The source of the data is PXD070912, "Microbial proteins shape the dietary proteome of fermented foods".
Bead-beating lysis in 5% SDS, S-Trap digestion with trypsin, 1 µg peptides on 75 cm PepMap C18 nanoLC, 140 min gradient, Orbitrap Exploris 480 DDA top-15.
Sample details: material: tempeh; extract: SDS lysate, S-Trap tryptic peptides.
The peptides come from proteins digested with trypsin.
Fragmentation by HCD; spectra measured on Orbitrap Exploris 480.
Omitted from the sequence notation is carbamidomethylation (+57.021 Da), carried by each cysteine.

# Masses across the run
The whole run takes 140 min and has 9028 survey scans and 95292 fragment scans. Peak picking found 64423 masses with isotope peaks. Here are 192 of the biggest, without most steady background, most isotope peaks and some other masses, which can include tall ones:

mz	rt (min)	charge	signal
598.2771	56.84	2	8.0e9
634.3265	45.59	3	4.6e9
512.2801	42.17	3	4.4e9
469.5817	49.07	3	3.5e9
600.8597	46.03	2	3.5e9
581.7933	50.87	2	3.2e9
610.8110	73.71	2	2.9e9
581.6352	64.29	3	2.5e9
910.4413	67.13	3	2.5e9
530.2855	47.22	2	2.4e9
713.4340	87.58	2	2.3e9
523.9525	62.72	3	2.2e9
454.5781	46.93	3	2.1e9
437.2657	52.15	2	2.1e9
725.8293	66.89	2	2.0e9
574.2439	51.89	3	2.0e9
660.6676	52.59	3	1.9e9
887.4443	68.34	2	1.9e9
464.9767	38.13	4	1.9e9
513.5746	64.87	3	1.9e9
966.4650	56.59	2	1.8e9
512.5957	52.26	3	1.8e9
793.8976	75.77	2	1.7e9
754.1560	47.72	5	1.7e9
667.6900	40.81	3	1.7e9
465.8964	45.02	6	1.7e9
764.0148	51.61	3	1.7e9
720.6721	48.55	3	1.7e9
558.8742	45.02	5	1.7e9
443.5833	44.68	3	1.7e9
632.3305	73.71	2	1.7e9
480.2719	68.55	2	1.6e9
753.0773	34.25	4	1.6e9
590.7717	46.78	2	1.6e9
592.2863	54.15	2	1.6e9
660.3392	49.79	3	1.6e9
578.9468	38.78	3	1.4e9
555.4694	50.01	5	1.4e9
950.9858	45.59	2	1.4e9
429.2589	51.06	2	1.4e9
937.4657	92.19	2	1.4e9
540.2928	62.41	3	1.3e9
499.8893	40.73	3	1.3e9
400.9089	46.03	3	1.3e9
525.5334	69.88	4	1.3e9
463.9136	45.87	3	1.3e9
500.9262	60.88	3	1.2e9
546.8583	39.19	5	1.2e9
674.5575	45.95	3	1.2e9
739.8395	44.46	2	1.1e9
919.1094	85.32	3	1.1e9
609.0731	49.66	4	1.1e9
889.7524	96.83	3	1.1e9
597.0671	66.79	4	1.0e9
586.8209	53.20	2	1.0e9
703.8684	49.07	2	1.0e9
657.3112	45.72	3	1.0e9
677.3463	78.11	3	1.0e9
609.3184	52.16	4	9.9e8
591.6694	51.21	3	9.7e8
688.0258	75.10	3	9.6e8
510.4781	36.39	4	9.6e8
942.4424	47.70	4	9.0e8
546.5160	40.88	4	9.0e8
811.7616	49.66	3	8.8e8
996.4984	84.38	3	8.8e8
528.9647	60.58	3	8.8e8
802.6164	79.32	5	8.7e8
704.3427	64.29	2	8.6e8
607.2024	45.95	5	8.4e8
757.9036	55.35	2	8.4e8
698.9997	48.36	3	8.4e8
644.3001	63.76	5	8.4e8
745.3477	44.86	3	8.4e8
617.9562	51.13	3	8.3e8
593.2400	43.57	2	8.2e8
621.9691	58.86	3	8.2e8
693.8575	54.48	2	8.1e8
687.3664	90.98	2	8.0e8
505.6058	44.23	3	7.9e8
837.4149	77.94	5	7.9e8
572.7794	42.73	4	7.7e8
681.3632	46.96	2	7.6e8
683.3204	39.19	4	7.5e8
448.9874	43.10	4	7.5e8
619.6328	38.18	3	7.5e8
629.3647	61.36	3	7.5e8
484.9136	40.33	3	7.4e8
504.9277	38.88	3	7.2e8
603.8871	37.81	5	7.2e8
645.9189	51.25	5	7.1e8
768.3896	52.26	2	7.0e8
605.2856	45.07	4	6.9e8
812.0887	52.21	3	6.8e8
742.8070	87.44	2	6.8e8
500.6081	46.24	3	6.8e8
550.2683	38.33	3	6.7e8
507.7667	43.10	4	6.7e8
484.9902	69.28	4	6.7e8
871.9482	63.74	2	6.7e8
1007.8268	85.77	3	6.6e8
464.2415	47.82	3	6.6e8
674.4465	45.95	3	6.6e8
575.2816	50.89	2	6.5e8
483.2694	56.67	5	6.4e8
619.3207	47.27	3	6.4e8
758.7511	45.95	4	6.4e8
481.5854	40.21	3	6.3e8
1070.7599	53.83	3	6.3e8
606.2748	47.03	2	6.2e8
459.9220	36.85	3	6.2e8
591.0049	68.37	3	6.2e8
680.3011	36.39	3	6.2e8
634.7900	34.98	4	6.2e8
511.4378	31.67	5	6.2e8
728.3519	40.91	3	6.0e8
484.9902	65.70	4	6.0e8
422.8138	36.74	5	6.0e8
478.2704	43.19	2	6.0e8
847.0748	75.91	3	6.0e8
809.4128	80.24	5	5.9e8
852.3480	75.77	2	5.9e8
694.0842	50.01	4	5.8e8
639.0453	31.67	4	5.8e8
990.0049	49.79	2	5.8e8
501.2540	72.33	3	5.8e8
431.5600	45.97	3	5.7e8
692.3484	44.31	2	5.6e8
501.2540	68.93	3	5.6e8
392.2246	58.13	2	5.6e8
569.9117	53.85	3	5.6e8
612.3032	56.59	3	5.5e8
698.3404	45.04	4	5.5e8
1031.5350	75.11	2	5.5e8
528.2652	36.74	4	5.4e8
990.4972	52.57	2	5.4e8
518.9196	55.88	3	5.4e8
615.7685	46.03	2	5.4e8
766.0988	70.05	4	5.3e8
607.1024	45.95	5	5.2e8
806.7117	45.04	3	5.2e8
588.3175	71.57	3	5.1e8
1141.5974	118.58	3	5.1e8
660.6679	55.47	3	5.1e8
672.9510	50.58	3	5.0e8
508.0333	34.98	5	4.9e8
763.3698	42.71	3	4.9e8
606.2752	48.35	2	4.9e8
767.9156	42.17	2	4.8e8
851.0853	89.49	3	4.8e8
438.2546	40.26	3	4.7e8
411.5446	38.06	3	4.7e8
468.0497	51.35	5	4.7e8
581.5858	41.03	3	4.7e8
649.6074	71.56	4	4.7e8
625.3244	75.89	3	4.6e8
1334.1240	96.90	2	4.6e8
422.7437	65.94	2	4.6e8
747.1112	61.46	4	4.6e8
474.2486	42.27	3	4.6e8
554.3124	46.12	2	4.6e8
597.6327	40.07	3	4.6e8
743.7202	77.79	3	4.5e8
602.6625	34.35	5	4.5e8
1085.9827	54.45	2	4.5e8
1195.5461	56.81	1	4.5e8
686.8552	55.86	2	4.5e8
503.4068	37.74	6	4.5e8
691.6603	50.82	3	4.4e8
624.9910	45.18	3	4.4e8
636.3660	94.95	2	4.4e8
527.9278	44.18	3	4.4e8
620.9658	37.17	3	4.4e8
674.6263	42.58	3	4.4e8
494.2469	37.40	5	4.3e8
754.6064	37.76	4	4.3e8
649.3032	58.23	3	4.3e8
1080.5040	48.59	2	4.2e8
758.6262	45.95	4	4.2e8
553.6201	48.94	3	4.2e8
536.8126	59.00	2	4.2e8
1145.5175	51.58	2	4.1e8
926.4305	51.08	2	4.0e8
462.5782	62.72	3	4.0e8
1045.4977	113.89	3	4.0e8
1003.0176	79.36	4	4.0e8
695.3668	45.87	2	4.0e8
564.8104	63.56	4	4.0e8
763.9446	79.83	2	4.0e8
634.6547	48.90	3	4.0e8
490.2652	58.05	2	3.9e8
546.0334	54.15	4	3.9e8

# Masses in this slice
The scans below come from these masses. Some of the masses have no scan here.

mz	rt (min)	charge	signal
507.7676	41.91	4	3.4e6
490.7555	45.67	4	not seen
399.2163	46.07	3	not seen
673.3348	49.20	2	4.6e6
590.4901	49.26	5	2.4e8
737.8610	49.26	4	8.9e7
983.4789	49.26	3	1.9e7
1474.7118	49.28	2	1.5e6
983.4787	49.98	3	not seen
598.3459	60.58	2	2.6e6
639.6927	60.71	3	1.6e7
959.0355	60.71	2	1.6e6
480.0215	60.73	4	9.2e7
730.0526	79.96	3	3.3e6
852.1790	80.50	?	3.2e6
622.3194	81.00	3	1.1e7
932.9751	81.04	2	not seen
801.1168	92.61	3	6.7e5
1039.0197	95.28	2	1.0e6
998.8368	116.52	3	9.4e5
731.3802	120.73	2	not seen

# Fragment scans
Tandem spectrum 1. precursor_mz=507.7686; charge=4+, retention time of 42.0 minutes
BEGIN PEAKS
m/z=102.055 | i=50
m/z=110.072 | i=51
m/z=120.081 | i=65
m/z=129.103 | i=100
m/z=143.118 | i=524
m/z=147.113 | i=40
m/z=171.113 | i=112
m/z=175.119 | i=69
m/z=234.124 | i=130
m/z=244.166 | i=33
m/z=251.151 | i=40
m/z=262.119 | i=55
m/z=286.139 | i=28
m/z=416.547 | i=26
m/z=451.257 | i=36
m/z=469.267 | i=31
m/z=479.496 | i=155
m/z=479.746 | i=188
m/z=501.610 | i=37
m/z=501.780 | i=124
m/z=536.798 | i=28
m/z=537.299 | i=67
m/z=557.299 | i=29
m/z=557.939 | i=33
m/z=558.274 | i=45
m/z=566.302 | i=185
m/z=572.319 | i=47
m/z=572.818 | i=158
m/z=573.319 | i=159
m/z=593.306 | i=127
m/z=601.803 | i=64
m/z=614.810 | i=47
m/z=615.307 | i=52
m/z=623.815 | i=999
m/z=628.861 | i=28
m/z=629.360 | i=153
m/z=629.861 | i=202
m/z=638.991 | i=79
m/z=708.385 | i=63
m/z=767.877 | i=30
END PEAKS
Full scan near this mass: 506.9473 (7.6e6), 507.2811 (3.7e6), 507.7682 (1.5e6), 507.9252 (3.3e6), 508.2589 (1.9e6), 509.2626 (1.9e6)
Interpreted peaks:
147.11  y(1)+ +K
244.17  y(2)+ +P
171.11  b(2)+ +GI
129.10  y(1)-H2O+
143.12  a(2)+
102.06  immonium E
110.07  immonium H
120.08  immonium F
Possible peptides:
1. GIESLDLSNNSFHLGSIPK - uncertain, 60%
2. anything else - uncertain, 40%

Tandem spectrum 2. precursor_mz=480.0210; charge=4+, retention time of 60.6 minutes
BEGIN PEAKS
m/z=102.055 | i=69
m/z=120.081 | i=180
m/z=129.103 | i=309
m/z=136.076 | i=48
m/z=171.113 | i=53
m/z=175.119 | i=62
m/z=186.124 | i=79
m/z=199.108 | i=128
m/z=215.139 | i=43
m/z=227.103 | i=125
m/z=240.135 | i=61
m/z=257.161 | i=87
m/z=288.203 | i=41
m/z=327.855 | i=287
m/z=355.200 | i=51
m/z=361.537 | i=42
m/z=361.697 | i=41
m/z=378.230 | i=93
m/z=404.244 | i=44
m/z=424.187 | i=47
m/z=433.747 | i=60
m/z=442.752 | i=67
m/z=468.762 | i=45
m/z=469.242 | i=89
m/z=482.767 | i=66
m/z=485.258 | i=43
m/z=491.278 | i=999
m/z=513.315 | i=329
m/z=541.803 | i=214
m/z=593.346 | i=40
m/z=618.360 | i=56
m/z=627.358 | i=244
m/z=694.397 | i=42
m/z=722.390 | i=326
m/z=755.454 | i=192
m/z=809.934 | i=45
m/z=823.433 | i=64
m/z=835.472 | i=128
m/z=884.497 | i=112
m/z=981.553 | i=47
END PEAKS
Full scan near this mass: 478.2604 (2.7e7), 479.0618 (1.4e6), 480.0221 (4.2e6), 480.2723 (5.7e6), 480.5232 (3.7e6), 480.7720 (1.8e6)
Interpreted peaks:
175.12  y(1)+ +R
288.20  y(2)+ +L
513.32  y(4)+ +PQ
257.16  y(4)++
627.36  y(5)+ +N
755.45  y(6)+ +K
378.23  y(6)++
884.50  y(7)+ +E
442.75  y(7)++
981.55  y(8)+ +P
491.28  y(8)++
327.86  y(8)+++
541.80  y(9)++ +T
361.54  y(9)+++
809.93  y(13)++
171.11  b(2)+ +LG
593.35  b(5)+ +KFF
722.39  b(6)+ +E
361.70  b(6)++
835.47  b(7)+ +I
468.76  b(8)++ +T
433.75  y(7)-H2O++
482.77  y(8)-NH3++
694.40  a(6)+
186.12  internal GK
199.11  internal TP
215.14  internal IT
227.10  internal PE
355.20  internal PEK
424.19  internal FFE
469.24  internal PEKN
102.06  immonium E
120.08  immonium F
Possible peptides:
1. LGKFFEITPEKNPQLR - secure, 99%

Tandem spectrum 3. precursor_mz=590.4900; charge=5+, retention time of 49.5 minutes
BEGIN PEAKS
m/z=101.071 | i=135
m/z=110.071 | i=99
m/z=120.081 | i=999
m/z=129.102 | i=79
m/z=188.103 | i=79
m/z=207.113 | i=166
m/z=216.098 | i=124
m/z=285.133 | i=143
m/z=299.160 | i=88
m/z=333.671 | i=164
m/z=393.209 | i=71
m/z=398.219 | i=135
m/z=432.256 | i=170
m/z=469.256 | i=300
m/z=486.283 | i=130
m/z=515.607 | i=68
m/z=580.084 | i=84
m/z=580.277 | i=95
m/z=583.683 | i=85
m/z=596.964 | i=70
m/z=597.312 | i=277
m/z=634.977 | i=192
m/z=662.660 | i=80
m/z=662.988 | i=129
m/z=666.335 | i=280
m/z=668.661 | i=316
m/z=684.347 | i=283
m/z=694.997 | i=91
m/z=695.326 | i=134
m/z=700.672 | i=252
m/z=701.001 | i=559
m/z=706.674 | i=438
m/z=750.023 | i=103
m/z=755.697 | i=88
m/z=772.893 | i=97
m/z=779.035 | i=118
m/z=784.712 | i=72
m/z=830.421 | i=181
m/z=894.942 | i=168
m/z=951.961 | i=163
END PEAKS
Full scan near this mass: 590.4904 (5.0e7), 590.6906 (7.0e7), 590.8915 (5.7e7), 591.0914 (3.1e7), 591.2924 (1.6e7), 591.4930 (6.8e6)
Interpreted peaks:
432.26  y(3)+ +ERK
515.61  y(13)+++
830.42  y(14)++ +D
894.94  y(15)++ +E
596.96  y(15)+++
951.96  y(16)++ +N
634.98  y(16)+++
668.66  y(17)+++ +T
706.67  y(18)+++ +N
755.70  y(19)+++ +F
784.71  y(20)+++ +S
285.13  b(2)+ +HF
398.22  b(3)+ +L
469.26  b(4)+ +A
597.31  b(5)+ +Q
299.16  b(5)++
684.35  b(6)+ +S
129.10  y(1)-H2O+
666.34  b(6)-H2O+
333.67  b(6)-H2O++
188.10  internal QS-CO
216.10  internal QS
101.07  immonium Q
110.07  immonium H
120.08  immonium F
Possible peptides:
1. HFLAQSFNTNEDTAEKLRSPDDERK - secure, 99%

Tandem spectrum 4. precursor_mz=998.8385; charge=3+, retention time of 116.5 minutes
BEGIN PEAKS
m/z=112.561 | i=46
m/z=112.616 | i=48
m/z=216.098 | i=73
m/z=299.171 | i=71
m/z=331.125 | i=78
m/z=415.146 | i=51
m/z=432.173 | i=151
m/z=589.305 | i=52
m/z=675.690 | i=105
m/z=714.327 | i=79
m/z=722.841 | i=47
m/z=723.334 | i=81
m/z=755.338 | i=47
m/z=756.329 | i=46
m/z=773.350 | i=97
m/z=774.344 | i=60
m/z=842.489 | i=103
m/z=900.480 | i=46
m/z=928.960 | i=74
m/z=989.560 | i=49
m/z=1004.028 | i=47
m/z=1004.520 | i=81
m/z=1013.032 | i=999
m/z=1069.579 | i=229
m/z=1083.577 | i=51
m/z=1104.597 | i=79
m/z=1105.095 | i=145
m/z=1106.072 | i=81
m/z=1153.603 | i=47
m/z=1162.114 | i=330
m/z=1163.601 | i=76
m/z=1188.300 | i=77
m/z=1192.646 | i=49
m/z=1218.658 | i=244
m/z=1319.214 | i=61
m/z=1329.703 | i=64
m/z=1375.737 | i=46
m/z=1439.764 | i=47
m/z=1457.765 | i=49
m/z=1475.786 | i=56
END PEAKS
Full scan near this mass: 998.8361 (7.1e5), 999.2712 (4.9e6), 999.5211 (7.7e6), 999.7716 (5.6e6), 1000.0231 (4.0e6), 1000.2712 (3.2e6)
Interpreted peaks:
842.49  y(7)+
989.56  y(8)+ +F
1104.60  y(9)+ +D
Possible peptides:
1. SSPDIYNPQAGSVTTATSLDFPALSWLR - uncertain, 60%
2. anything else - uncertain, 40%

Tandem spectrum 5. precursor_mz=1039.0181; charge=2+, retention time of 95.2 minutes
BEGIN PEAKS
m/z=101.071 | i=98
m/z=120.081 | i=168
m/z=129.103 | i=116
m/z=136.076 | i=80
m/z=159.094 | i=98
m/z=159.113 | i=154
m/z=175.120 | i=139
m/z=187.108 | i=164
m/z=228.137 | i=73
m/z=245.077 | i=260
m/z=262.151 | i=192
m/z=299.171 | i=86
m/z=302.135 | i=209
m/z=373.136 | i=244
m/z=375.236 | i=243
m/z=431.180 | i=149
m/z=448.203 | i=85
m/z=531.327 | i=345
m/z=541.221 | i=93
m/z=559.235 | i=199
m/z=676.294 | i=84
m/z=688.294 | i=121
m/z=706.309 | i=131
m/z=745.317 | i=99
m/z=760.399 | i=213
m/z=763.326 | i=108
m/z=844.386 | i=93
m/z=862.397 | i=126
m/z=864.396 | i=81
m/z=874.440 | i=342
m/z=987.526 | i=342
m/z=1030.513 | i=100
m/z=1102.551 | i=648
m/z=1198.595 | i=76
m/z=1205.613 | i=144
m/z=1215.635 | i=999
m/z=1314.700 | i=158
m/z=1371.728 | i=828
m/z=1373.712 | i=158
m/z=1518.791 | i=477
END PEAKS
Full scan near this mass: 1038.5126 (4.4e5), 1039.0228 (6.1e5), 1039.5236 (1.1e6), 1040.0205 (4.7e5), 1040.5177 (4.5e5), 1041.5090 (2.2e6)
Interpreted peaks:
175.12  y(1)+ +R
262.15  y(2)+ +S
375.24  y(3)+ +L
531.33  y(5)+ +GV
760.40  y(7)+ +ND
874.44  y(8)+ +N
987.53  y(9)+ +L
1102.55  y(10)+ +D
1215.64  y(11)+ +L
1314.70  y(12)+ +V
1371.73  y(13)+ +G
1518.79  y(14)+ +F
187.11  b(2)+ +SV
302.14  b(3)+ +D
431.18  b(4)+ +E
559.24  b(5)+ +Q
706.31  b(6)+ +F
763.33  b(7)+ +G
862.40  b(8)+ +V
541.22  b(5)-H2O+
688.29  b(6)-H2O+
745.32  b(7)-H2O+
844.39  b(8)-H2O+
159.11  a(2)+
228.14  internal LN
245.08  internal DE
373.14  internal DEQ
101.07  immonium Q
120.08  immonium F
Possible peptides:
1. SVDEQFGVLDLNNDGVLSR - secure, 99%

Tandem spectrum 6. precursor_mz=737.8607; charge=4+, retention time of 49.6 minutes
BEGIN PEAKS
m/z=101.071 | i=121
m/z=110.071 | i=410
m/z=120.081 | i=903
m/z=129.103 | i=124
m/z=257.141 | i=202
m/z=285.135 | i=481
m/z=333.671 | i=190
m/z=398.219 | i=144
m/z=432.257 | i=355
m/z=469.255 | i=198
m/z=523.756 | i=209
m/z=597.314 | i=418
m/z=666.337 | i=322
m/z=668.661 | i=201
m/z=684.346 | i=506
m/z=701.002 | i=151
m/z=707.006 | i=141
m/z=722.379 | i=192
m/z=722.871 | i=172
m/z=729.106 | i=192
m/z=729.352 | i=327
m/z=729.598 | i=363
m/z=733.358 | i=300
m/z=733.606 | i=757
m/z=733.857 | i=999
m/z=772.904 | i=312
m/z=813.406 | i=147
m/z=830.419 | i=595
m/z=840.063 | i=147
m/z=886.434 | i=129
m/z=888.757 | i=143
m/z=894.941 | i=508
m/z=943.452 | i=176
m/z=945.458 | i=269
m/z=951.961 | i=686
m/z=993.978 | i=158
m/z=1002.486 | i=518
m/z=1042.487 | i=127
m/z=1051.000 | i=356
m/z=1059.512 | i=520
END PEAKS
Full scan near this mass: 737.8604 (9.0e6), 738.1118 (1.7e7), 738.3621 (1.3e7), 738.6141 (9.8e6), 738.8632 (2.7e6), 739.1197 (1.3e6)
Same neutral mass as scan 3, at another charge and at about the same time. Shared peaks include that scan's b(4)+, b(5)+, b(6)+, y(3)+, y(14)++, y(15)++, y(16)++ and y(17)+++.
Interpreted peaks:
432.26  y(3)+ +ERK
722.38  y(12)++
772.90  y(13)++ +T
830.42  y(14)++ +D
894.94  y(15)++ +E
951.96  y(16)++ +N
668.66  y(17)+++ +T
1059.51  y(18)++ +N
285.14  b(2)+ +HF
398.22  b(3)+ +L
469.26  b(4)+ +A
597.31  b(5)+ +Q
684.35  b(6)+ +S
945.46  b(8)+ +FN
523.76  b(9)++ +T
129.10  y(1)-H2O+
886.43  y(15)-NH3++
943.45  y(16)-NH3++
993.98  y(17)-NH3++
1051.00  y(18)-NH3++
666.34  b(6)-H2O+
333.67  b(6)-H2O++
813.41  b(7)-H2O+
257.14  a(2)+
733.36  p-H2O++++
733.61  p-NH3++++
101.07  immonium Q
110.07  immonium H
120.08  immonium F
733.86  p-NH3++++ isotope
Possible peptides:
1. HFLAQSFNTNEDTAEKLRSPDDERK - secure, 99%

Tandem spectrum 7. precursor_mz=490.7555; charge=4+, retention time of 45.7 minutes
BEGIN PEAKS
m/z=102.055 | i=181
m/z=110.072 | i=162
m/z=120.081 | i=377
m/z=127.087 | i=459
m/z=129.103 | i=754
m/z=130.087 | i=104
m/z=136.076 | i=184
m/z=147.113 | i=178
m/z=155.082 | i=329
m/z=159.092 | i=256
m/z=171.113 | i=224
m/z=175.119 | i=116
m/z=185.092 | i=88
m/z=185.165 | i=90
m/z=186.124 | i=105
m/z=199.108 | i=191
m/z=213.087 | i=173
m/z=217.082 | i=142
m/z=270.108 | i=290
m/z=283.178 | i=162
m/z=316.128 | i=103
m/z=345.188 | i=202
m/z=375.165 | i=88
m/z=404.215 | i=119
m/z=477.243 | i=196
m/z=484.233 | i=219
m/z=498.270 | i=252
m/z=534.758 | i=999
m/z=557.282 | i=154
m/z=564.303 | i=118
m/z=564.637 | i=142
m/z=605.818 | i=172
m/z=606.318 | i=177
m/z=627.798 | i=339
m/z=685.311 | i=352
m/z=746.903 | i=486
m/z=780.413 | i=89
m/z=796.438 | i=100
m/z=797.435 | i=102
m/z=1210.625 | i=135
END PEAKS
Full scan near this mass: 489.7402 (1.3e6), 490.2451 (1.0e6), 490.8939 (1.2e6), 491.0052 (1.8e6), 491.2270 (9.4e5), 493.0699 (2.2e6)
Interpreted peaks:
147.11  y(1)+ +K
796.44  y(7)+
1210.63  y(11)+
605.82  y(11)++
404.22  y(11)+++
746.90  y(14)++ +PGK
498.27  y(14)+++
797.44  y(15)++ +T
564.30  y(16)+++ +P
155.08  b(2)+ +GP
270.11  b(3)+ +D
129.10  y(1)-H2O+
130.09  y(1)-NH3+
127.09  a(2)+
283.18  internal PGK
110.07  immonium H
564.64  y(16)+++ isotope
606.32  y(11)++ isotope
Possible peptides:
1. GPDPTPGKPMSVGQHVIDK - probable, 90%

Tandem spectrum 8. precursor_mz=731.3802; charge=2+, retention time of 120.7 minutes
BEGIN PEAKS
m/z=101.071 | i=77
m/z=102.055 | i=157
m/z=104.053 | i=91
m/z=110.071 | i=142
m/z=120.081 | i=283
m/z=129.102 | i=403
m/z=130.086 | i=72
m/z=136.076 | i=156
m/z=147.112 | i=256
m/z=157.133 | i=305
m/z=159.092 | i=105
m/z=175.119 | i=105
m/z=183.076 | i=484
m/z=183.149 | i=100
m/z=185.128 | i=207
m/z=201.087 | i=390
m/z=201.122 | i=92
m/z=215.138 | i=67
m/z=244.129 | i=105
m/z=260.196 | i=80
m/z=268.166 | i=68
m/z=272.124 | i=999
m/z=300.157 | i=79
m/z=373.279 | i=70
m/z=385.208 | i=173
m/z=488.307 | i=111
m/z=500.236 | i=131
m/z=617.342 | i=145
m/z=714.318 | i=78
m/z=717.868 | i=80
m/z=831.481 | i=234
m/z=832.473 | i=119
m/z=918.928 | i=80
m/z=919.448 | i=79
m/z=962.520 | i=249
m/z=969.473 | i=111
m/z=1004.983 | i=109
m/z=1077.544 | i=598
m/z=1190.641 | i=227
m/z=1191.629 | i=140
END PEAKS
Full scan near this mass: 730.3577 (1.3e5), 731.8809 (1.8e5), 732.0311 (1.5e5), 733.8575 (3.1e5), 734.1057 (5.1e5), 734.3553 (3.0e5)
Interpreted peaks:
147.11  y(1)+ +K
260.20  y(2)+ +I
373.28  y(3)+ +I
488.31  y(4)+ +D
617.34  y(5)+ +E
831.48  y(7)+ +TL
962.52  y(8)+ +M
1077.54  y(9)+ +D
1190.64  y(10)+ +L
201.09  b(2)+ +(ac)-SA
272.12  b(3)+ +A
385.21  b(4)+ +L
500.24  b(5)+ +D
129.10  y(1)-H2O+
130.09  y(1)-NH3+
183.08  b(2)-H2O+
714.32  b(7)-H2O+
102.06  a(1)+
244.13  a(3)+
157.13  internal AL-CO
185.13  internal AL
215.14  internal TL
300.16  internal ALD
104.05  immonium M
Possible peptides:
1. (ac)-SAALDMTLEDIIK - secure, 99%

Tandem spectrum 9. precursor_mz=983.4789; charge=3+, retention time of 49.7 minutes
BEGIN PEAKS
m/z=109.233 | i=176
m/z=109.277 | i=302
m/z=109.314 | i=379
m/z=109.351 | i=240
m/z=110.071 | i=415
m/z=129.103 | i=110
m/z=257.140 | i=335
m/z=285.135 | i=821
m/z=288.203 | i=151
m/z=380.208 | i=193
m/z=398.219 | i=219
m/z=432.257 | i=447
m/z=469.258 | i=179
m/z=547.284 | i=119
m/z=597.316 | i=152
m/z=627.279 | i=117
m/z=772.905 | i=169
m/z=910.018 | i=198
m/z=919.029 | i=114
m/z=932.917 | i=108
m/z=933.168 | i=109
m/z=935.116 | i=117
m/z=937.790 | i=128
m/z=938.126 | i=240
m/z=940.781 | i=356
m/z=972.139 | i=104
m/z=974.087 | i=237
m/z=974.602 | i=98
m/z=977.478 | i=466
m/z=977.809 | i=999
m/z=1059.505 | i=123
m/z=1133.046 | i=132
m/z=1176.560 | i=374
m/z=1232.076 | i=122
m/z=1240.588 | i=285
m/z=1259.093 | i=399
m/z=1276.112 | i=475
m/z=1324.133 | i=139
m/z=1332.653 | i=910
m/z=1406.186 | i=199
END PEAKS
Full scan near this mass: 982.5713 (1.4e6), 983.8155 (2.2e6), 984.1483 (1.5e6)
Same neutral mass as scan 6, in a different charge state and at about the same time. Recurring here: scan 6's b(2)+, b(3)+, b(4)+, b(5)+, y(3)+, y(13)++ and y(18)++.
Interpreted peaks:
432.26  y(3)+ +ERK
547.28  y(4)+ +D
772.91  y(13)++
1059.51  y(18)++
1133.05  y(19)++ +F
1176.56  y(20)++ +S
1240.59  y(21)++ +Q
1276.11  y(22)++ +A
1332.65  y(23)++ +L
1406.19  y(24)++ +F
937.79  y(24)+++
285.14  b(2)+ +HF
398.22  b(3)+ +L
469.26  b(4)+ +A
597.32  b(5)+ +Q
1259.09  b(22)++
129.10  y(1)-H2O+
1232.08  y(21)-NH3++
1324.13  y(23)-NH3++
380.21  b(3)-H2O+
257.14  a(2)+
977.48  p-H2O+++
977.81  p-NH3+++
110.07  immonium H
938.13  y(24)+++ isotope
Possible peptides:
1. HFLAQSFNTNEDTAEKLRSPDDERK - probable, 90%

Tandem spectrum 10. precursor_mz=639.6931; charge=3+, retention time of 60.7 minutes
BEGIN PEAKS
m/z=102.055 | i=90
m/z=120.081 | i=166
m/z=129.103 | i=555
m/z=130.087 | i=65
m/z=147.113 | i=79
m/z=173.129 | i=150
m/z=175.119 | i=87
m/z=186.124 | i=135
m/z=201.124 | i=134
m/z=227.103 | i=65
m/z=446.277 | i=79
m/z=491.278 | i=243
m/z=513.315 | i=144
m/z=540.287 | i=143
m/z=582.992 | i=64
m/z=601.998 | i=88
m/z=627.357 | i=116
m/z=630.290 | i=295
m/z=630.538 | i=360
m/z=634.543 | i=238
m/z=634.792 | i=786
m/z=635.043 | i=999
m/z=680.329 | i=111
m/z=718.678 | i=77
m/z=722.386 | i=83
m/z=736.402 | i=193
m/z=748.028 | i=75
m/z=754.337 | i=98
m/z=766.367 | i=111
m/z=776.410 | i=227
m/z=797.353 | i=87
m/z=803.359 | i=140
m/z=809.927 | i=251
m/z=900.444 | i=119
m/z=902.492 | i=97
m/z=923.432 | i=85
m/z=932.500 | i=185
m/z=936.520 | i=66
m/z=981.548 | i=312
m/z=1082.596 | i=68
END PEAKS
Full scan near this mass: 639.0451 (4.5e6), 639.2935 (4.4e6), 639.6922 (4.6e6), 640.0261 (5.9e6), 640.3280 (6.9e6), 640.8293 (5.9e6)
The same neutral mass as scan 2, at another charge and at about the same time. Shared peaks include scan 2's b(6)+, y(1)+, y(4)+, y(5)+, y(8)+, y(8)++ and y(13)++.
Interpreted peaks:
175.12  y(1)+ +R
513.32  y(4)+ +PQL
627.36  y(5)+ +N
981.55  y(8)+ +PEK
491.28  y(8)++
1082.60  y(9)+ +T
736.40  y(12)++ +FEI
809.93  y(13)++ +F
582.99  y(14)+++ +K
902.49  y(15)++ +G
602.00  y(15)+++
446.28  b(4)+
722.39  b(6)+ +FE
936.52  b(8)+ +IT
102.06  immonium E
120.08  immonium F
Possible peptides:
1. LGKFFEITPEKNPQLR - secure, 99%

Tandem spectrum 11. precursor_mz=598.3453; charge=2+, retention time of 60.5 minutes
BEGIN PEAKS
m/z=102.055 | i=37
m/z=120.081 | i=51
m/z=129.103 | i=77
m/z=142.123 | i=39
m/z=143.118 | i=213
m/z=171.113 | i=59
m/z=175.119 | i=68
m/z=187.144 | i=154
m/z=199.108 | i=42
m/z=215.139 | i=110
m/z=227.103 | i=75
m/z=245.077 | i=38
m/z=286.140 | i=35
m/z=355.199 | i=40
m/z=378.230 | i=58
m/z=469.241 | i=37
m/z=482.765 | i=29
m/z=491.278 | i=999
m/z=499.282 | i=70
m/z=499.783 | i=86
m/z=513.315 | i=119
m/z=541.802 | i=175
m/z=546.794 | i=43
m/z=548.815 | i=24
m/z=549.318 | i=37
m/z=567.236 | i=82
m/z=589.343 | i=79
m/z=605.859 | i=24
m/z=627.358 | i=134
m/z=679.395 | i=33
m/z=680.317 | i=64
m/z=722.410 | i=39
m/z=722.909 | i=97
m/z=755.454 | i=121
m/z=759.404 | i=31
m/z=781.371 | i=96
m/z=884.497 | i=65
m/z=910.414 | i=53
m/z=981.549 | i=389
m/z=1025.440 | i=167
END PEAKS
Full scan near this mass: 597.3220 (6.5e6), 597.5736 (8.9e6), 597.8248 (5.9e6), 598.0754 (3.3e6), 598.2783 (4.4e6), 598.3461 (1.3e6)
Against scan 2, this peptide measures about 721.38 Da lighter. Shared peaks include that scan's y(4)+, y(5)+, y(6)+, y(6)++, y(7)+, y(8)+, y(8)++ and y(9)++.
Interpreted peaks:
175.12  y(1)+ +R
513.32  y(4)+ +PQL
627.36  y(5)+ +N
755.45  y(6)+ +K
378.23  y(6)++
884.50  y(7)+ +E
981.55  y(8)+ +P
491.28  y(8)++
541.80  y(9)++ +T
215.14  b(2)+ +IT
482.77  y(8)-NH3++
187.14  a(2)+
589.34  p-H2O++
171.11  internal TP-CO
199.11  internal TP
227.10  internal PE
355.20  internal PEK
469.24  internal PEKN
102.06  immonium E
Possible peptides:
1. ITPEKNPQLR - secure, 99%

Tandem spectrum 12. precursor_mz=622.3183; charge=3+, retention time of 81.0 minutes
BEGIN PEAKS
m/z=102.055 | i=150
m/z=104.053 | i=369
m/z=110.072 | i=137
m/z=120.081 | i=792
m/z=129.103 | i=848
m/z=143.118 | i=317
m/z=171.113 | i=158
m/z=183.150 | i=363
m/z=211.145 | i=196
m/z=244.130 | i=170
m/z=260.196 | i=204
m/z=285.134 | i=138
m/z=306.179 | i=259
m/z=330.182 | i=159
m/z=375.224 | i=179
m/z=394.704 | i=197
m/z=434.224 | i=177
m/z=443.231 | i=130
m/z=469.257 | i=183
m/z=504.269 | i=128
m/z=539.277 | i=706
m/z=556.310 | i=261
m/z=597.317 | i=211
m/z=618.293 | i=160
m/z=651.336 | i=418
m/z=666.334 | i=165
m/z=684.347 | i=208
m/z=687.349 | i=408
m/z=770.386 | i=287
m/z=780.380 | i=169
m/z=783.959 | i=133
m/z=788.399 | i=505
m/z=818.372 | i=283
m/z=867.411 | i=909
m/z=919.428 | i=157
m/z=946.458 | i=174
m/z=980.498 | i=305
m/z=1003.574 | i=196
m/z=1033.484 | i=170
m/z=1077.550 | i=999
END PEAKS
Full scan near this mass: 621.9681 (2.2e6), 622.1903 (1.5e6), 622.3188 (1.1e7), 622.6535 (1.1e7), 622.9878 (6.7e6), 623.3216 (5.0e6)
Interpreted peaks:
260.20  y(2)+ +KL
375.22  y(3)+ +D
504.27  y(4)+ +E
651.34  y(5)+ +F
780.38  y(6)+ +E
867.41  y(7)+ +S
980.50  y(8)+ +L
1077.55  y(9)+ +P
539.28  y(9)++
171.11  b(2)+ +GL
556.31  b(5)+ +KEQ
687.35  b(6)+ +M
788.40  b(7)+ +T
394.70  b(7)++
443.23  b(8)++ +P
770.39  b(7)-H2O+
434.22  b(8)-H2O++
143.12  a(2)+
183.15  internal PL-CO
211.15  internal PL
244.13  internal DK
102.06  immonium E
104.05  immonium M
120.08  immonium F
Possible peptides:
1. GLKEQMTPLSEFEDKL - secure, 99%
Looks chimeric with: HFLAQSFNTNEDIAEK [z=3] - b(2)+ 285.13, b(4)+ 469.26, b(5)+ 597.32, b(6)+ 684.35, y(9)+ 1033.48

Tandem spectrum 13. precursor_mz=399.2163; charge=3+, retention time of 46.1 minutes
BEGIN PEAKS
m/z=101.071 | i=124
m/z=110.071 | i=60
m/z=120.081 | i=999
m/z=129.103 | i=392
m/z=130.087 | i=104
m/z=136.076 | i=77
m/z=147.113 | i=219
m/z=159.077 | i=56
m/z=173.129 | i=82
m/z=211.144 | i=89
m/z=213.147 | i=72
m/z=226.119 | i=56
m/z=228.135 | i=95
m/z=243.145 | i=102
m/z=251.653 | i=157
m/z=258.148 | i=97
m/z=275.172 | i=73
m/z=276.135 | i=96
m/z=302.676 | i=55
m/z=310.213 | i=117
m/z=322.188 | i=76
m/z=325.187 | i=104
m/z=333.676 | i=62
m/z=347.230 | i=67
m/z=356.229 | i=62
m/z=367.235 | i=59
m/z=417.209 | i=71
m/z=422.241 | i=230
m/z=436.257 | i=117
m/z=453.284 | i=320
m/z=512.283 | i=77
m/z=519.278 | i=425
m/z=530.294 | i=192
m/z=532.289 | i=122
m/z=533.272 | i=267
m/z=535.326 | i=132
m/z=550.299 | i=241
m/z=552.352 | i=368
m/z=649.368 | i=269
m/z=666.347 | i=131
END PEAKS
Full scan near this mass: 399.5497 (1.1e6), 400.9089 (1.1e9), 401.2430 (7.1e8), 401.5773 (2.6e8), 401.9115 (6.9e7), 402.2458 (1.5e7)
Interpreted peaks:
147.11  y(1)+ +K
347.23  y(3)+ +SI
519.28  y(5)+ +GD
666.35  y(6)+ +F
333.68  y(6)++
417.21  b(5)+
530.29  b(6)+ +L
129.10  y(1)-H2O+
130.09  y(1)-NH3+
512.28  b(6)-H2O+
275.17  a(3)+
228.14  internal GGL
243.15  internal KGG
356.23  internal KGGL
120.08  immonium F
Possible peptides:
1. SSKGGLFGDSIK - probable, 90%

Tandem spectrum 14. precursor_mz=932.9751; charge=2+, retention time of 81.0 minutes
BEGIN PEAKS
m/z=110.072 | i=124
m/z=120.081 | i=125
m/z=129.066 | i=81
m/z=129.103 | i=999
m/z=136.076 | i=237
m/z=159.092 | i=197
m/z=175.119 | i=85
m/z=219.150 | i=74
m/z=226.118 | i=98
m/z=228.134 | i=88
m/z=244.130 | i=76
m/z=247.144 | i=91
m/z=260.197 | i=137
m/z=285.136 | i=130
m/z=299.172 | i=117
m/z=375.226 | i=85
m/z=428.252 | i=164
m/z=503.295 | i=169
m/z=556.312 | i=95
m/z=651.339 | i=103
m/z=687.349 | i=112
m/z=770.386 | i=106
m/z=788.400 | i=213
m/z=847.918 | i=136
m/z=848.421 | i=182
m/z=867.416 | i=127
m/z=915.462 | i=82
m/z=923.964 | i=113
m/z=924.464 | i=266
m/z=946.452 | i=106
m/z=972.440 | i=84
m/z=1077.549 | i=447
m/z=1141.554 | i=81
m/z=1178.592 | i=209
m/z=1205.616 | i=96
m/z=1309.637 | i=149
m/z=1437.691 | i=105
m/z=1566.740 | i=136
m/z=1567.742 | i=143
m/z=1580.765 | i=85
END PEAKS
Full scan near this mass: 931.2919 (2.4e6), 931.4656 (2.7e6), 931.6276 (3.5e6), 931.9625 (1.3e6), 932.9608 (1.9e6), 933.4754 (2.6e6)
Same neutral mass as scan 12, in a different charge state and at about the same time. Shared peaks include scan 12's b(5)+, b(6)+, b(7)+, y(2)+, y(3)+, y(5)+, y(7)+ and y(9)+.
Interpreted peaks:
260.20  y(2)+ +KL
375.23  y(3)+ +D
651.34  y(5)+ +FE
867.42  y(7)+ +SE
1077.55  y(9)+ +PL
1178.59  y(10)+ +T
1309.64  y(11)+ +M
1437.69  y(12)+ +Q
1566.74  y(13)+ +E
847.92  y(14)++ +K
428.25  b(4)+
556.31  b(5)+ +Q
687.35  b(6)+ +M
788.40  b(7)+ +T
770.39  b(7)-H2O+
923.96  p-H2O++
924.46  p-NH3++
244.13  internal DK
120.08  immonium F
848.42  y(14)++ isotope
1567.74  y(13)+ isotope
Possible peptides:
1. GLKEQMTPLSEFEDKL - secure, 99%

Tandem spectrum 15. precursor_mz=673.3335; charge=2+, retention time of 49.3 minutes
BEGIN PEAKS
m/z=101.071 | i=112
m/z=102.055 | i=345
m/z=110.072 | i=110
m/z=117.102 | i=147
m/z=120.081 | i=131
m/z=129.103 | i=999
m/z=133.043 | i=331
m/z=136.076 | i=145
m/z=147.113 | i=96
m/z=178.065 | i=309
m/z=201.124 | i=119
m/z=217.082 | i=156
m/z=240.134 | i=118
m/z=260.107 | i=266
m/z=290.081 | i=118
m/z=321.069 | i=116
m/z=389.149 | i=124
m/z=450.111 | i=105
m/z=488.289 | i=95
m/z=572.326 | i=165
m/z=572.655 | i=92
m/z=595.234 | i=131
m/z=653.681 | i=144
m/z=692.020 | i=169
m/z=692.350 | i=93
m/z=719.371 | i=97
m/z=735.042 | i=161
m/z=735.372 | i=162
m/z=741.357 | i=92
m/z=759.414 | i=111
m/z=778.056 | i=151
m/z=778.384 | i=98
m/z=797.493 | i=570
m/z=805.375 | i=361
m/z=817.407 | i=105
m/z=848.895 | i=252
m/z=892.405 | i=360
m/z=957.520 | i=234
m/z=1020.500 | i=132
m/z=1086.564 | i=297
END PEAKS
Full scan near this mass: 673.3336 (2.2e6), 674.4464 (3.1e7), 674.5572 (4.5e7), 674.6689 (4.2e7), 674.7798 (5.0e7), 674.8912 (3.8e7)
Interpreted peaks:
147.11  y(1)+ +K
488.29  y(4)+ +QNV
797.49  y(7)+ +PIV
957.52  y(8)+ +C
1086.56  y(9)+ +E
260.11  b(2)+ +VC
389.15  b(3)+ +E
129.10  y(1)-H2O+
450.11  internal CEC
101.07  immonium Q
102.06  immonium E
133.04  immonium C(cam)
Possible peptides:
1. VCECPIVQNVK - secure, 99%
Looks chimeric with: CCSEMSELKSPICQCK [z=3] - b(2)+ 321.07, y(4)+ 595.23, y(6)+ 805.38, y(7)+ 892.41, y(8)+ 1020.50

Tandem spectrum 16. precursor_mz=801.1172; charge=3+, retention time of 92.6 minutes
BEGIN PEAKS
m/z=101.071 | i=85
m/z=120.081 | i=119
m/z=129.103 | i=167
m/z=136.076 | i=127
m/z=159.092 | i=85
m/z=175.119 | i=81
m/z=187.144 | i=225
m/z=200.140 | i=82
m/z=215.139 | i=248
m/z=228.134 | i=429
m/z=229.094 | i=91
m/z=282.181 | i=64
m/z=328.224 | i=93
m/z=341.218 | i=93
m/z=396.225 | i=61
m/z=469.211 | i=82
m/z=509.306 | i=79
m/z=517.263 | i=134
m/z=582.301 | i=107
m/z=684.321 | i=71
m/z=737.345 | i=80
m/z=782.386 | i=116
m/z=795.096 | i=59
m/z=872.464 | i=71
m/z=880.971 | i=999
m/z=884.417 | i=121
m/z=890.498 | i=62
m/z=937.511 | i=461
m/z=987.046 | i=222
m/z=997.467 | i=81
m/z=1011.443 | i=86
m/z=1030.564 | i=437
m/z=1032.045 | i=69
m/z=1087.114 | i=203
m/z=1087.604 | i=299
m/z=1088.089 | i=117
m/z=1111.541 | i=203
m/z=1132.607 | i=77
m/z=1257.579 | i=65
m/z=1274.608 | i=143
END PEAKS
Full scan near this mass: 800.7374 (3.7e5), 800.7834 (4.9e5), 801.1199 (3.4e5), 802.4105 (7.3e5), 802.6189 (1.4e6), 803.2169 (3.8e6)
Interpreted peaks:
175.12  y(1)+ +R
880.97  y(16)++
937.51  y(17)++ +L
987.05  y(18)++ +V
1030.56  y(19)++ +S
1087.11  y(20)++ +L
228.13  b(2)+ +LN
341.22  b(3)+ +L
872.46  y(16)-NH3++
509.31  b(5)-H2O+
200.14  a(2)+
187.14  internal TI-CO
215.14  internal TI
101.07  immonium Q
120.08  immonium F
Possible peptides:
1. LNLSVLPTTTIGSFPQTADLRR selected as M+1 - probable, 90%

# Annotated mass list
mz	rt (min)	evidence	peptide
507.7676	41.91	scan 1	GIESLDLSNNSFHLGSIPK (uncertain)
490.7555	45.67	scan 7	GPDPTPGKPMSVGQHVIDK
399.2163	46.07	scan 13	SSKGGLFGDSIK
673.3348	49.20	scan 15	VCECPIVQNVK
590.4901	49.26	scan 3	HFLAQSFNTNEDTAEKLRSPDDERK
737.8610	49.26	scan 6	HFLAQSFNTNEDTAEKLRSPDDERK
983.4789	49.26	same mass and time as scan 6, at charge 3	HFLAQSFNTNEDTAEKLRSPDDERK
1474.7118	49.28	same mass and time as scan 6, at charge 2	HFLAQSFNTNEDTAEKLRSPDDERK
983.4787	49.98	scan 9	HFLAQSFNTNEDTAEKLRSPDDERK
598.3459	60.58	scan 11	ITPEKNPQLR
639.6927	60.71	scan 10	LGKFFEITPEKNPQLR
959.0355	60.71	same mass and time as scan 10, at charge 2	LGKFFEITPEKNPQLR
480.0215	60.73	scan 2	LGKFFEITPEKNPQLR
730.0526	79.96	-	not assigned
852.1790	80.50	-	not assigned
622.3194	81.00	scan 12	GLKEQMTPLSEFEDKL
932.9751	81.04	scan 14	GLKEQMTPLSEFEDKL
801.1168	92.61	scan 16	LNLSVLPTTTIGSFPQTADLRR selected as M+1
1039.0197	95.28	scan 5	SVDEQFGVLDLNNDGVLSR
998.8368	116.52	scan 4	SSPDIYNPQAGSVTTATSLDFPALSWLR (uncertain)
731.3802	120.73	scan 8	(ac)-SAALDMTLEDIIK